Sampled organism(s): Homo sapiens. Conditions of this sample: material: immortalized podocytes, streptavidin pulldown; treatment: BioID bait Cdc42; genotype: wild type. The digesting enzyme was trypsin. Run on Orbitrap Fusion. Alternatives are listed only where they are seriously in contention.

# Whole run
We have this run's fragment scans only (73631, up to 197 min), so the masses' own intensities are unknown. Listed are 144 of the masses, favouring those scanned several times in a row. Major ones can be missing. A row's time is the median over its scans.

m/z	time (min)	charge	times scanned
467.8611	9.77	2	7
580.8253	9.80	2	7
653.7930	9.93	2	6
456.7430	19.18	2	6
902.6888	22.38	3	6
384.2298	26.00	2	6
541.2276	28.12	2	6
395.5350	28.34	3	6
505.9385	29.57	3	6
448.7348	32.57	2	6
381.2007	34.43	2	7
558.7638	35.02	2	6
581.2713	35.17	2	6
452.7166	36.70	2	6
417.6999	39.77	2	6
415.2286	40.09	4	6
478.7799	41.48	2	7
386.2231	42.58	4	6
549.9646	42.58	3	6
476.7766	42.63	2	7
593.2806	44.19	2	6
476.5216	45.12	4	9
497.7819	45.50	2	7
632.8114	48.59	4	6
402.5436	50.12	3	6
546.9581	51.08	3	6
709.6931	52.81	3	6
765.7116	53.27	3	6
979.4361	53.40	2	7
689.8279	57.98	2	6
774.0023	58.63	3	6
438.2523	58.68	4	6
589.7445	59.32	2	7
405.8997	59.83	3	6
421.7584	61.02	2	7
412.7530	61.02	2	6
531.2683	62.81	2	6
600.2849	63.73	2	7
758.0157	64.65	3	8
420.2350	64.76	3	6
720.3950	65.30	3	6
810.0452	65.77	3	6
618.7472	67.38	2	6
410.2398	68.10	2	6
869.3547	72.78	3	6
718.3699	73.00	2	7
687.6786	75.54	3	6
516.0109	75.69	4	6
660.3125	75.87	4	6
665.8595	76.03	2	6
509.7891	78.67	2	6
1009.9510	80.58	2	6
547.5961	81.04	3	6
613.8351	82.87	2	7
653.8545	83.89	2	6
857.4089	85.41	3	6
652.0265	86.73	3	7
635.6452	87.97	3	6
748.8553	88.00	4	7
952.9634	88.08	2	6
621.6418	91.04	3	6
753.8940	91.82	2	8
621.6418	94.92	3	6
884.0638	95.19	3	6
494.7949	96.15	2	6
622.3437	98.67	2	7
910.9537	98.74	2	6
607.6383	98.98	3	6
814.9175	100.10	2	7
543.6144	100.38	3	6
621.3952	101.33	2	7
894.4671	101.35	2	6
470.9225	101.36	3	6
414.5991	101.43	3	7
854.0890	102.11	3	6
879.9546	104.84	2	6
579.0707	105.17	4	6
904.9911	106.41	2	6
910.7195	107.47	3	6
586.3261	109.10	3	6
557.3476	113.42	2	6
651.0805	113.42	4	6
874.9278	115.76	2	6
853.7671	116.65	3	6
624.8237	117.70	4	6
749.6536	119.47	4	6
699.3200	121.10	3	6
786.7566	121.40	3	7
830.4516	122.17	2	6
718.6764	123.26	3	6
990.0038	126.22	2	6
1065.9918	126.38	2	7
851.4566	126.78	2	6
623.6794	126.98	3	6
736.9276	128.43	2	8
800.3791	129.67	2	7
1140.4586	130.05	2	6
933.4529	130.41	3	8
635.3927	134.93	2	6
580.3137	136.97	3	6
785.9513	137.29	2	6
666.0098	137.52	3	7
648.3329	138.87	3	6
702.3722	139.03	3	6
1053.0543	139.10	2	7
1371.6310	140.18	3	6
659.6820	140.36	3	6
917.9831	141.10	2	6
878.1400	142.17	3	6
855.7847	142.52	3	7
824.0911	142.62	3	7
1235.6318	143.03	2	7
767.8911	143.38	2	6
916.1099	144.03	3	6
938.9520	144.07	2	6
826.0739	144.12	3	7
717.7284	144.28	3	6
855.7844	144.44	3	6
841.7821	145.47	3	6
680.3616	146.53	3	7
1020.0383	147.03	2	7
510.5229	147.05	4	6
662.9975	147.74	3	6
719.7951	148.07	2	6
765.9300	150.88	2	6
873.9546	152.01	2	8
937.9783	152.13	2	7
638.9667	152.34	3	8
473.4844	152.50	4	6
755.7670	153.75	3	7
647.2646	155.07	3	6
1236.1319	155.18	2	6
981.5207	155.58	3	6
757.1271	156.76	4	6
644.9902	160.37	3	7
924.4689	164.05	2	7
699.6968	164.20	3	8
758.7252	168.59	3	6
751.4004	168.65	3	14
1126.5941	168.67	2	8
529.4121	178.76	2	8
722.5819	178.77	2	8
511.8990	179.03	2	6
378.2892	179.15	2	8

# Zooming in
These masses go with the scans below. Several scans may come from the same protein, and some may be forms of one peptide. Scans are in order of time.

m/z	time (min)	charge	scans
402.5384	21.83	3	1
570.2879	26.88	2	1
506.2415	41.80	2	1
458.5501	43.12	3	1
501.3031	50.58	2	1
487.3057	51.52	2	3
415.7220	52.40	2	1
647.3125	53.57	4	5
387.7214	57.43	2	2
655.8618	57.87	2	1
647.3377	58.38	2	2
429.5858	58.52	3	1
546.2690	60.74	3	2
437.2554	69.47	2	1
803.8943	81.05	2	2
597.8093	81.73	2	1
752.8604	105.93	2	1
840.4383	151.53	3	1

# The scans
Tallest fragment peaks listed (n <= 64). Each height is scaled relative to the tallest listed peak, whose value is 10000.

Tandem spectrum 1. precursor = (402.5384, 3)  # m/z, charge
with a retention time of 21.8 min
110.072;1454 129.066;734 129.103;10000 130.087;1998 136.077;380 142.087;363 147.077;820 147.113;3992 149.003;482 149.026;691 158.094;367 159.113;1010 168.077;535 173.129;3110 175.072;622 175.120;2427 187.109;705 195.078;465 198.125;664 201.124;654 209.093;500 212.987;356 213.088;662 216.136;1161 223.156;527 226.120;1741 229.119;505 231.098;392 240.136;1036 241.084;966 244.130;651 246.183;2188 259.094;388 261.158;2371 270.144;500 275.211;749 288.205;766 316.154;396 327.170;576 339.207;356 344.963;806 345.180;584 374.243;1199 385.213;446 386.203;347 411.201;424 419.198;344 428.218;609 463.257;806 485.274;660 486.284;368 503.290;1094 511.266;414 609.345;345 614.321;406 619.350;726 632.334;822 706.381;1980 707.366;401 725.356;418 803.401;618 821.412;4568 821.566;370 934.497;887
What each peak is: y1 = 147.113, y2 = 261.158, y3 = 374.243, y4 = 503.290, y5 = 632.334, b2 = 216.136, b3 = 345.180, y1-H2O = 129.103, y1-NH3 = 130.087, y2-NH3 = 244.130, y4-H2O = 485.274, y5-H2O = 614.321, b2-H2O = 198.125, b3-H2O = 327.170, b4-H2O = 428.218
Candidate peptides:
* SKETQEELNK	99%
From: Golgin subfamily A member 5 (GOLGA5, Q8TBA6)
Looks chimeric with: VSSIDSSEQKK [z=3] - b2 = 187.109, y2 = 275.211, y5 = 619.350, y6 = 706.381, y7 = 821.412, y8 = 934.497

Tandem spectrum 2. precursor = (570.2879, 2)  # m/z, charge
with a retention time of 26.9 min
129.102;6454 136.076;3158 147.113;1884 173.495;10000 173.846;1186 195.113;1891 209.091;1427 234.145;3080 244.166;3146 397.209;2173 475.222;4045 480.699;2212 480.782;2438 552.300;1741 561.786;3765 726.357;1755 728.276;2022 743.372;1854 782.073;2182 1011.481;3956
What each peak is: y1 = 147.113, y2 = 234.145, y3 = 397.209, y9 = 1011.481, b7 = 743.372, y1-H2O = 129.102, imm. Y = 136.076
Candidate peptides:
* KDNASNIYSK	90%
From: Golgin subfamily A member 5 (GOLGA5, Q8TBA6)

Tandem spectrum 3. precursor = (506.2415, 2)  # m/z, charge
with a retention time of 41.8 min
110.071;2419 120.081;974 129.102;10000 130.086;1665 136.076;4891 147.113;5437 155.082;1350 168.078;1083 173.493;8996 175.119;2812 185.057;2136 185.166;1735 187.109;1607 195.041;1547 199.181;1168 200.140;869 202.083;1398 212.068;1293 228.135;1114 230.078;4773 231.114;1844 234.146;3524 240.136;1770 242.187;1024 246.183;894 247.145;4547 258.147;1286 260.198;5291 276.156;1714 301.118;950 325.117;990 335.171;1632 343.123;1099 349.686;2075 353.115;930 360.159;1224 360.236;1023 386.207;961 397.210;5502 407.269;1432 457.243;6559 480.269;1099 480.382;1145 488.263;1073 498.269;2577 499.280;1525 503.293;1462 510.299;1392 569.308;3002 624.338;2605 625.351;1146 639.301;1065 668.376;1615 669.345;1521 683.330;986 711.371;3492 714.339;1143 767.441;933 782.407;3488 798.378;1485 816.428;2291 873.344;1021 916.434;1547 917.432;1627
Compared with scan 2, this peptide measures about 128.09 Da lighter. Shared peaks include that scan's y1, y2 and y3.
What each peak is: y1 = 147.113, y2 = 234.146, y3 = 397.210, y4 = 510.299, y5 = 624.338, y6 = 711.371, y7 = 782.407, b2 = 230.078, b3 = 301.118, y1-H2O = 129.102, y1-NH3 = 130.086, b2-H2O = 212.068, a2 = 202.083, int. ASNI = 386.207, imm. Y = 136.076
Candidate peptides:
* DNASNIYSK	99%
From: Golgin subfamily A member 5 (GOLGA5, Q8TBA6)

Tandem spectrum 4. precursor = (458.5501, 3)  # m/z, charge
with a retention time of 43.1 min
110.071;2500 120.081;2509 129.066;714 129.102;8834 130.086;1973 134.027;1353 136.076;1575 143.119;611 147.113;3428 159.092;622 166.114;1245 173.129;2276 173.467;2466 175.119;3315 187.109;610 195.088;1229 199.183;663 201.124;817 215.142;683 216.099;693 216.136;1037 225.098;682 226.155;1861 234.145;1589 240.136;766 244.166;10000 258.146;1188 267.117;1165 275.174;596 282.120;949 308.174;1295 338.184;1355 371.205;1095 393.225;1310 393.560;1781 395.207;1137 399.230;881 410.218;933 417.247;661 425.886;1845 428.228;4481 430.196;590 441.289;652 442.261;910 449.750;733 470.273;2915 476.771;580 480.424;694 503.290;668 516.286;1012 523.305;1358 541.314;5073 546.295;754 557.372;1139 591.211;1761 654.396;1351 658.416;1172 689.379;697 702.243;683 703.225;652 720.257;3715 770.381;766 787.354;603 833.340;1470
What each peak is: y1 = 147.113, y2 = 234.145, y3 = 371.205, y4 = 428.228, y5 = 541.314, y6 = 654.396, b4 = 430.196, b5 = 591.211, b6 = 720.257, b7 = 833.340, y1-H2O = 129.102, y1-NH3 = 130.086, y2-H2O = 216.136, y4-H2O = 410.218, y5-H2O = 523.305, b6-H2O = 702.243, b6-NH3 = 703.225, int. GHS = 282.120, int. LGH = 308.174, int. LGHS = 395.207, imm. H = 110.071
Candidate peptides:
* KGDEC(+58.01)ELLGHSK	99%
From: Elongation factor Tu, mitochondrial (TUFM, P49411)

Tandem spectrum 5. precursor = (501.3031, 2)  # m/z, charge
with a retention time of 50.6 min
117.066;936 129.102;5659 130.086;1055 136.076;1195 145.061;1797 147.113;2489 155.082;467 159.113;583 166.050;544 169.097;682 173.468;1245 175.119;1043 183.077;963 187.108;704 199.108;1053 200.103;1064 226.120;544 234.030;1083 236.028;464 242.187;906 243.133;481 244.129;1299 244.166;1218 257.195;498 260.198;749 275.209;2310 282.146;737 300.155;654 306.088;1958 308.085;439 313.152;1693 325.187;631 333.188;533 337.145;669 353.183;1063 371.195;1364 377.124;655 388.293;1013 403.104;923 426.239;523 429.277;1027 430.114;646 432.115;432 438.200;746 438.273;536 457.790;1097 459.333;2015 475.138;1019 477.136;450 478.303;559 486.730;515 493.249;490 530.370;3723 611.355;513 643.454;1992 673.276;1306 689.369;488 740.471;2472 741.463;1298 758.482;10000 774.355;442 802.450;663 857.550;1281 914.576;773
What each peak is: y1 = 147.113, y2 = 275.209, y3 = 388.293, y4 = 459.333, y5 = 530.370, y6 = 643.454, y7 = 758.482, y8 = 857.550, y8++ = 429.277, y9 = 914.576, y9++ = 457.790, b2 = 145.061, b3 = 244.129, y1-H2O = 129.102, y1-NH3 = 130.086, y7-H2O = 740.471, y7-NH3 = 741.463, b3-H2O = 226.120, a2 = 117.066, int. LK = 242.187, int. S(+27.99)LA-H2O = 282.146, int. S(+27.99)LA = 300.155, int. S(+27.99)LAA = 371.195
Candidate peptides:
* SGVS(+27.99)LAALKK	90%
From: Histone H1.4 (H1-4, P10412) (or a close relative)

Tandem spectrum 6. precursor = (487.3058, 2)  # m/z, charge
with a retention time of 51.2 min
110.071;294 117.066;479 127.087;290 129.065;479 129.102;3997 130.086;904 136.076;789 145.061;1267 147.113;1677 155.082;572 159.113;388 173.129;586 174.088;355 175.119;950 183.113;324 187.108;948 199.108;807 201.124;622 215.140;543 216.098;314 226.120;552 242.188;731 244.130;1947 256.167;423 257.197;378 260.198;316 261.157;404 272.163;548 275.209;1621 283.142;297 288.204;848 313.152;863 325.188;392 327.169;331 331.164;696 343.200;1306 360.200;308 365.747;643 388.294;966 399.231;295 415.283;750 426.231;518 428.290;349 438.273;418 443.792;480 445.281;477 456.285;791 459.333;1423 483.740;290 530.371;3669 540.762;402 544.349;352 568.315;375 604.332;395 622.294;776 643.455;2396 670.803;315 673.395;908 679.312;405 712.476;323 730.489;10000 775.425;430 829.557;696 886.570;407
Against scan 5, this peptide measures about 27.99 Da lighter. Recurring here: that scan's b2, b3, y1, y2, y3, y4, y5 and y6. Moved by the same mass, divided by the ion's charge: that scan's y7 to 730.489, y8 to 829.557, y8++ to 415.283, y9 to 886.570, y9++ to 443.792.
What each peak is: y1 = 147.113, y2 = 275.209, y3 = 388.294, y4 = 459.333, y5 = 530.371, y6 = 643.455, y7 = 730.489, y7++ = 365.747, y8 = 829.557, y8++ = 415.283, y9 = 886.570, y9++ = 443.792, b2 = 145.061, b3 = 244.130, b4 = 331.164, y1-H2O = 129.102, y1-NH3 = 130.086, y2-H2O = 257.197, y7-H2O = 712.476, b3-H2O = 226.120, b4-H2O = 313.152, b7-H2O = 568.315, a2 = 117.066, int. VS-CO = 159.113, int. SL-CO = 173.129, int. SL-H2O = 183.113, int. VS = 187.108, int. SL = 201.124, int. LK = 242.188, int. LAA = 256.167, int. SLA = 272.163, int. SLAA = 343.200
Candidate peptides:
* SGVSLAALKK	99%
From: Histone H1.4 (H1-4, P10412) (or a close relative)

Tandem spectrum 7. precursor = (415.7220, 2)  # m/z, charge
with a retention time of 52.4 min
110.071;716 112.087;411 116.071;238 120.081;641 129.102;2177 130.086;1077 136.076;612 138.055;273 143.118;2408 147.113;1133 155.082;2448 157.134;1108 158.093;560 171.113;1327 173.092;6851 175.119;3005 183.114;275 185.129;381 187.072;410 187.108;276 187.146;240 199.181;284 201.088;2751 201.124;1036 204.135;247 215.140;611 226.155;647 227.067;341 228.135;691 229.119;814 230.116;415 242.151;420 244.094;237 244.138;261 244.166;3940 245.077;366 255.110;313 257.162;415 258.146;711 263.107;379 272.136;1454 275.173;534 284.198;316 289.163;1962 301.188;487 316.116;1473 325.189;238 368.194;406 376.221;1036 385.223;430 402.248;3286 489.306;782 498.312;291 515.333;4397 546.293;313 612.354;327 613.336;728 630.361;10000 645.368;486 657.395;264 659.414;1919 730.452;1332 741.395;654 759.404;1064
What each peak is: y1 = 175.119, y2 = 289.163, y3 = 402.248, y4 = 515.333, y5 = 630.361, y6 = 759.404, b2 = 201.088, b3 = 316.116, y1-NH3 = 158.093, y2-NH3 = 272.136, y3-NH3 = 385.223, y5-H2O = 612.354, y5-NH3 = 613.336, y6-H2O = 741.395, a2 = 173.092, int. DL-CO = 201.124, int. ED-H2O = 227.067, int. LN = 228.135, int. DL = 229.119, int. ED = 245.077, imm. R-NH3 = 112.087
Candidate peptides:
* AEDLLNR	99%
From: Golgin subfamily A member 5 (GOLGA5, Q8TBA6)

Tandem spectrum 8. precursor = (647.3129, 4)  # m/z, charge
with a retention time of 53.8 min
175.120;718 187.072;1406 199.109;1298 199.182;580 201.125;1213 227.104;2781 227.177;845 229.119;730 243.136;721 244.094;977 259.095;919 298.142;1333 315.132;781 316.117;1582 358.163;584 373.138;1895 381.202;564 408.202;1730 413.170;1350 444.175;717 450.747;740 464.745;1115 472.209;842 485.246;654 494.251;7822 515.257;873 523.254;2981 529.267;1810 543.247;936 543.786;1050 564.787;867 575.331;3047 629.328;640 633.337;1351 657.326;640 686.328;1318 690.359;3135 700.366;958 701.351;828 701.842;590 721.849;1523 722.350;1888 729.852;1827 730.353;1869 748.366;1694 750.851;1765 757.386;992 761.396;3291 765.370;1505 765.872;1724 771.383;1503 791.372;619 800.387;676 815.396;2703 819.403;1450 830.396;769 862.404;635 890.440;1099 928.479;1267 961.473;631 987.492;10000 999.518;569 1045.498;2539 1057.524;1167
What each peak is: none
Candidate peptides: no reliable match

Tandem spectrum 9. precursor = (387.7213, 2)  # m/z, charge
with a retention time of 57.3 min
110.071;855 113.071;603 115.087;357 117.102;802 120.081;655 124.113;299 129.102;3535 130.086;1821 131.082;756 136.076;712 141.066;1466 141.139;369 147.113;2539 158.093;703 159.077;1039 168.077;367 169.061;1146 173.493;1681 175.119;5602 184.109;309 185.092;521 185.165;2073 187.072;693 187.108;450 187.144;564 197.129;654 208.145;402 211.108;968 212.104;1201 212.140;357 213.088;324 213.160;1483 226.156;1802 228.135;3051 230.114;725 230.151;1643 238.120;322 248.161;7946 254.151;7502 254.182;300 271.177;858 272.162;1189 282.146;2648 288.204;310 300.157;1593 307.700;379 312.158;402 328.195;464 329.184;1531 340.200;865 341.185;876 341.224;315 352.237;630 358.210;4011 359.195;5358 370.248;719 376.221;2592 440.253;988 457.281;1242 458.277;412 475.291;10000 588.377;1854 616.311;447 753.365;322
What each peak is: y1 = 147.113, y2 = 248.161, y3 = 376.221, y4 = 475.291, y5 = 588.377, b2 = 187.072, b3 = 300.157, y1-H2O = 129.102, y1-NH3 = 130.086, y2-H2O = 230.151, y3-H2O = 358.210, y3-NH3 = 359.195, y4-H2O = 457.281, b2-H2O = 169.061, b3-H2O = 282.146, a2 = 159.077, a3 = 272.162, int. LV-CO = 185.165, int. QT-H2O = 212.104, int. LV = 213.160, int. VQ = 228.135, int. QT = 230.114, int. VQT = 329.184
Candidate peptides:
* (+27.99)-GTLVQTK	80%
* GT(+27.99)LVQTK	5%
* something else	15%
The peaks do not settle the modification site.
From: Histone H1.4 (H1-4, P10412) (or a close relative)

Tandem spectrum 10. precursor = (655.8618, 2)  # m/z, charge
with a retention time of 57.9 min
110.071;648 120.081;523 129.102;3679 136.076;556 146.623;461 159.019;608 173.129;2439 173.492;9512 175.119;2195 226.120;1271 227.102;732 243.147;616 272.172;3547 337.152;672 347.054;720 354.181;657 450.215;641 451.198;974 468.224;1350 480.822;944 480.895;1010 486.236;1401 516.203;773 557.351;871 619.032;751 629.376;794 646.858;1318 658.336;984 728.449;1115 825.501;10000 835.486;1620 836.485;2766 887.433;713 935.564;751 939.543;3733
What each peak is: y1 = 175.119, y5 = 629.376, y6 = 728.449, y7 = 825.501, y8 = 939.543, b4 = 486.236, b3-H2O = 354.181, b4-H2O = 468.224, precursor-H2O++ = 646.858
Candidate peptides:
* ENKNPVNNLIR	99%
From: Nectin-3 (NECTIN3, Q9NQS3)

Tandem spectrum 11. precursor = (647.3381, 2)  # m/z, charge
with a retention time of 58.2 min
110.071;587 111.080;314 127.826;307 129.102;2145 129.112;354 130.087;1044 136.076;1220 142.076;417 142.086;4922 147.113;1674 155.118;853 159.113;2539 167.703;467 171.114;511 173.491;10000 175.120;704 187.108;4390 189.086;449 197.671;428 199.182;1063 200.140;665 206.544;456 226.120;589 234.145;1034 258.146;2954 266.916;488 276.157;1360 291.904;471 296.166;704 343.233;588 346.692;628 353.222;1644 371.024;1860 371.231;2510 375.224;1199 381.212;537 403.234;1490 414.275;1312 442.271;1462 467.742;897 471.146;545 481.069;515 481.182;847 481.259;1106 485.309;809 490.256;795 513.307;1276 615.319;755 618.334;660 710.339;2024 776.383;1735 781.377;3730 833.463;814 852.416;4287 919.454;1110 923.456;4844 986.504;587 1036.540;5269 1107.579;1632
What each peak is: y1 = 147.113, y2 = 276.157, y3 = 375.224, y4 = 490.256, y6 = 710.339, y7 = 781.377, y8 = 852.416, y9 = 923.456, y10 = 1036.540, y11 = 1107.579, b2 = 258.146, b3 = 371.231, b4 = 442.271, b5 = 513.307, b9 = 919.454, y1-H2O = 129.102, y1-NH3 = 130.087, b3-H2O = 353.222, a1 = 159.113, a3 = 343.233, a4 = 414.275, a5 = 485.309, imm. Y = 136.076
Candidate peptides:
* K(+58.01)ALAAAGYDVEK	75%
* something else	25%
From: Histone H1.4 (H1-4, P10412) (or a close relative), if the peptide is right

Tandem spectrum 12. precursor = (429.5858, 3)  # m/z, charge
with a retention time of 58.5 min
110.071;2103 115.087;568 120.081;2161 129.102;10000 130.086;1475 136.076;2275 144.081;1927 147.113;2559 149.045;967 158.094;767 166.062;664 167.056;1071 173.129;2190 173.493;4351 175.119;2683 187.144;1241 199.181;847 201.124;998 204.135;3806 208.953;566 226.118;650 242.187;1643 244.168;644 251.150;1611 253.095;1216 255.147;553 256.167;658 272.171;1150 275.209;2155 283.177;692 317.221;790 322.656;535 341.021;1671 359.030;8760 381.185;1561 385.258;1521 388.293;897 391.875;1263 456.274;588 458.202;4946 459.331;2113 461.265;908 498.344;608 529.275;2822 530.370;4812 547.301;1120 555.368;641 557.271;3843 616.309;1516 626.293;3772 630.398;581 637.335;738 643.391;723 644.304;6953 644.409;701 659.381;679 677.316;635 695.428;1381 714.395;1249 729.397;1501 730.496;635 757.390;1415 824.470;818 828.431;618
What each peak is: y1 = 147.113, y2 = 275.209, y3 = 388.293, y4 = 459.331, y5 = 530.370, b4 = 458.202, b5 = 557.271, b6 = 644.304, b6++ = 322.656, b7 = 757.390, b8 = 828.431, y1-H2O = 129.102, y1-NH3 = 130.086, b6-H2O = 626.293, a5 = 529.275, a6 = 616.309, a7 = 729.397, int. LAA = 256.167
Candidate peptides:
* (+27.99)-ERSGVSLAALKK	35%
* ERS(+27.99)GVSLAALKK	35%
* something else	30%
The peaks do not settle the modification site.
From: Histone H1.4 (H1-4, P10412) (or a close relative), if the peptide is right

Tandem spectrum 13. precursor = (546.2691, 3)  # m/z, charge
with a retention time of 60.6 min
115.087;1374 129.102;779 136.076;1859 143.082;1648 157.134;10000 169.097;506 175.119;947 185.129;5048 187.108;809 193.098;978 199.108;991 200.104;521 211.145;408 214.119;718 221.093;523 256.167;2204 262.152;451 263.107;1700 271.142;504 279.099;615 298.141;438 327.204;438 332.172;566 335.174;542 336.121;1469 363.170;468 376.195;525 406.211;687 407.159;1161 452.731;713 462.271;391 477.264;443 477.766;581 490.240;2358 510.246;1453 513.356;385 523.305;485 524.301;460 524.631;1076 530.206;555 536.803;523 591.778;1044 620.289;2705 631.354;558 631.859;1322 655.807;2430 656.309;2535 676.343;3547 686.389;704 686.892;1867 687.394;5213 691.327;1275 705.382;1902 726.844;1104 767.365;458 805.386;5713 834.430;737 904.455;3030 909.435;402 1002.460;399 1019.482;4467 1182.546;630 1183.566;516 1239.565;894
What each peak is: y1 = 175.119, y2 = 262.152, y3 = 376.195, y4 = 490.240, y5 = 676.343, y6 = 805.386, y7 = 904.455, y7++ = 452.731, y8 = 1019.482, y8++ = 510.246, y9 = 1182.546, y9++ = 591.778, y10 = 1239.565, y10++ = 620.289, y11++ = 655.807, y12++ = 691.327, y13++ = 726.844, b2 = 185.129, b3 = 256.167, b4 = 327.204, y8-NH3 = 1002.460, a2 = 157.134, int. AA-CO = 115.087, int. AA = 143.082, int. GY-CO = 193.098, int. AAG = 200.104, int. AAA = 214.119, int. GY = 221.093, int. AAAG = 271.142, int. YD = 279.099, int. GYD = 336.121, int. AAGY = 363.170, int. AGYD = 407.159, imm. Y = 136.076, y11++ M+1 = 656.309
Candidate peptides:
* ALAAAGYDVEK(+58.01)NNSR	75%
* something else	25%
From: Histone H1.4 (H1-4, P10412) (or a close relative), if the peptide is right

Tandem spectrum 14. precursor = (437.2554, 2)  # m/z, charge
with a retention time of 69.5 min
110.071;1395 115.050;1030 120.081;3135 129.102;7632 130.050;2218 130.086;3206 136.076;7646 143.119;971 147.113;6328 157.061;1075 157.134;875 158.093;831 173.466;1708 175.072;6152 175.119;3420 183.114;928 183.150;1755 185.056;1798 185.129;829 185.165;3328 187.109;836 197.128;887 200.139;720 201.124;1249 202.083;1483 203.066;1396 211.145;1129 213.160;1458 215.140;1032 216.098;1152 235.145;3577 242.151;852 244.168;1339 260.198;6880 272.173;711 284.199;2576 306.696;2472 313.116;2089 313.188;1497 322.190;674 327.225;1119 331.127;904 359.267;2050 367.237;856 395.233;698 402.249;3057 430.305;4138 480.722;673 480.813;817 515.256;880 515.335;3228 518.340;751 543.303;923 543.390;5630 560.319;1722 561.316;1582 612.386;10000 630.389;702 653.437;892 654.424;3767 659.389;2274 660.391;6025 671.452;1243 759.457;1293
What each peak is: y1 = 147.113, y2 = 260.198, y3 = 359.267, y4 = 430.305, y5 = 543.390, y6 = 671.452, b2 = 203.066, b3 = 331.127, b5 = 515.256, y1-H2O = 129.102, y1-NH3 = 130.086, y6-NH3 = 654.424, b2-H2O = 185.056, b3-H2O = 313.116, a2 = 175.072, int. LAV = 284.199, int. QLA = 313.188
Candidate peptides:
* DSQLAVLK	95%
From: Golgin subfamily A member 5 (GOLGA5, Q8TBA6)

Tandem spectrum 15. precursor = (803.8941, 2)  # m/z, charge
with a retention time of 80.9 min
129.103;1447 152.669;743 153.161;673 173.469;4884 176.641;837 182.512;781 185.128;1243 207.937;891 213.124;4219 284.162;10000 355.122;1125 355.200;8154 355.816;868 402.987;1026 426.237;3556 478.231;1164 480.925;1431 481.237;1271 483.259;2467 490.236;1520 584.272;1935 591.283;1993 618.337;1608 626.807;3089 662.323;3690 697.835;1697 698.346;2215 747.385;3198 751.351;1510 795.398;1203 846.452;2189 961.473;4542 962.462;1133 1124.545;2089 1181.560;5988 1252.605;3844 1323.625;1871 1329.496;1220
What each peak is: y4 = 490.236, y5 = 618.337, y6 = 747.385, y7 = 846.452, y8 = 961.473, y8++ = 481.237, y9 = 1124.545, y10 = 1181.560, y10++ = 591.283, y11 = 1252.605, y11++ = 626.807, y12 = 1323.625, y12++ = 662.323, y13++ = 697.835, b2 = 213.124, b3 = 284.162, b4 = 355.200, b5 = 426.237, b6 = 483.259, a2 = 185.128
Candidate peptides:
* (+27.99)-ALAAAGYDVEKNNSR	90%
From: Histone H1.4 (H1-4, P10412) (or a close relative)

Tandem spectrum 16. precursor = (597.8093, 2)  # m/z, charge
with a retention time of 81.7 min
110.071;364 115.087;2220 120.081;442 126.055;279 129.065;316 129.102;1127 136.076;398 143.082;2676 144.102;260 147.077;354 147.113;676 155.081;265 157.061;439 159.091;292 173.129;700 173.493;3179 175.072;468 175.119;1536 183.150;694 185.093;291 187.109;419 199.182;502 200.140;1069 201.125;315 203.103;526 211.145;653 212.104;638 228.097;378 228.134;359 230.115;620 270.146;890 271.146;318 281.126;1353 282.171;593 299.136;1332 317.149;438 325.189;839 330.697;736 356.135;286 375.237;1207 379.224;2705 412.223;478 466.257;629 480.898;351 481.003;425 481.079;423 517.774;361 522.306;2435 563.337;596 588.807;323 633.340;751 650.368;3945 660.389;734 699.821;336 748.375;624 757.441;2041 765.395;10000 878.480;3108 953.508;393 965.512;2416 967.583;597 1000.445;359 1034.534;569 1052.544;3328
What each peak is: y1 = 175.119, y3 = 375.237, y4 = 522.306, y5 = 650.368, y6 = 765.395, y7 = 878.480, y8 = 965.512, y9 = 1052.544, b2 = 143.082, b3 = 230.115, b4 = 317.149, y5-NH3 = 633.340, y6-NH3 = 748.375, y9-H2O = 1034.534, y9-H2O++ = 517.774, b3-H2O = 212.104, b4-H2O = 299.136, b5-H2O = 412.223, a2 = 115.087, precursor-H2O++ = 588.807, int. SS-CO = 147.077, int. SS-H2O = 157.061, int. SI-CO = 173.129, int. SS = 175.072, int. SI = 201.125, imm. F = 120.081
Candidate peptides:
* AASSIDQFSIR	99%
From: Golgin subfamily A member 5 (GOLGA5, Q8TBA6)

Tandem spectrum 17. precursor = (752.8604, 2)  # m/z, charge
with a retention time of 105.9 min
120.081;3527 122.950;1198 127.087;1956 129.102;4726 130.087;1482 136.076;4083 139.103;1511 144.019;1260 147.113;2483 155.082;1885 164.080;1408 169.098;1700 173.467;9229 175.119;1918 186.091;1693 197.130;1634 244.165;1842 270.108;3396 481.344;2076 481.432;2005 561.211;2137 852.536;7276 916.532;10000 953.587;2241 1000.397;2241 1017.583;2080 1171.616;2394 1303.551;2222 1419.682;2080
What each peak is: y1 = 175.119, y8 = 916.532, y9 = 1017.583, b2 = 155.082, b3 = 270.108, y8-CH4SO = 852.536, y9-CH4SO = 953.587, y11-CH4SO = 1171.616, a2 = 127.087
Candidate peptides:
* GPDGC(+58.01)TPLM(+15.99)LASLR	90%
From: Neurogenic locus notch homolog protein 2 (NOTCH2, Q04721)

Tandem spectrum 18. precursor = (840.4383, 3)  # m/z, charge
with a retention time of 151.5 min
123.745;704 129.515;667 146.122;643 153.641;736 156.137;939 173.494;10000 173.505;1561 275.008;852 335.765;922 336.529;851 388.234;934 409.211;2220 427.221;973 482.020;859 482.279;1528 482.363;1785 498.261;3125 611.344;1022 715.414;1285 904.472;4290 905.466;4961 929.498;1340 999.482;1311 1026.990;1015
What each peak is: y3 = 388.234, y6 = 715.414, y8 = 929.498, y16++ = 904.472, b4 = 427.221, b5 = 498.261, b6 = 611.344, b4-H2O = 409.211
Candidate peptides:
* (+27.99)-TPSLALTPPQAEQEVDVLDVNVR	30%
* TPS(+27.99)LALTPPQAEQEVDVLDVNVR	5%
* something else	65%
The peaks do not settle the modification site.
From: Neurogenic locus notch homolog protein 2 (NOTCH2, Q04721), if the peptide is right

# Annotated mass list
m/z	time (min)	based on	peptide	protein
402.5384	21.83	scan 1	SKETQEELNK	GOLGA5
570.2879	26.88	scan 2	KDNASNIYSK	GOLGA5
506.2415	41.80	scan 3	DNASNIYSK	GOLGA5
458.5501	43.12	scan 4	KGDEC(+58.01)ELLGHSK	TUFM
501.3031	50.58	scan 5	SGVS(+27.99)LAALKK	H1-4 (or a close relative)
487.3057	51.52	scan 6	SGVSLAALKK	H1-4 (or a close relative)
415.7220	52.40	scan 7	AEDLLNR	GOLGA5
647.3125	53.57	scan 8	unknown	-
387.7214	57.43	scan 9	(+27.99)-GTLVQTK (site uncertain)	H1-4 (or a close relative)
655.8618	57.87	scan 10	ENKNPVNNLIR	NECTIN3
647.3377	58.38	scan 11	K(+58.01)ALAAAGYDVEK (uncertain)	H1-4 (or a close relative), if the peptide is right
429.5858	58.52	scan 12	(+27.99)-ERSGVSLAALKK (only a guess)	H1-4 (or a close relative), if the peptide is right
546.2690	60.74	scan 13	ALAAAGYDVEK(+58.01)NNSR (uncertain)	H1-4 (or a close relative), if the peptide is right
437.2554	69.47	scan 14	DSQLAVLK	GOLGA5
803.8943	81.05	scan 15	(+27.99)-ALAAAGYDVEKNNSR	H1-4 (or a close relative)
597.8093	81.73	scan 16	AASSIDQFSIR	GOLGA5
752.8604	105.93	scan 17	GPDGC(+58.01)TPLM(+15.99)LASLR	NOTCH2
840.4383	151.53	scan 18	(+27.99)-TPSLALTPPQAEQEVDVLDVNVR (only a guess)	NOTCH2, if the peptide is right

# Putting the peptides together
- Scans 1, 2, 3, 7, 14 and 16: 6 peptides of Golgin subfamily A member 5 (GOLGA5, Q8TBA6). These scans cover residues 11-17, 29-38, 252-261, 298-305 and 676-686 of its 731 residues.
- Scans 5, 6, 9 and 15: 3 peptides of Histone H1.4 (H1-4, P10412). These scans cover residues 55-79 and 91-97 of its 219 residues. Each could also come from a close relative. Scans 11, 12 and 13 may belong here too.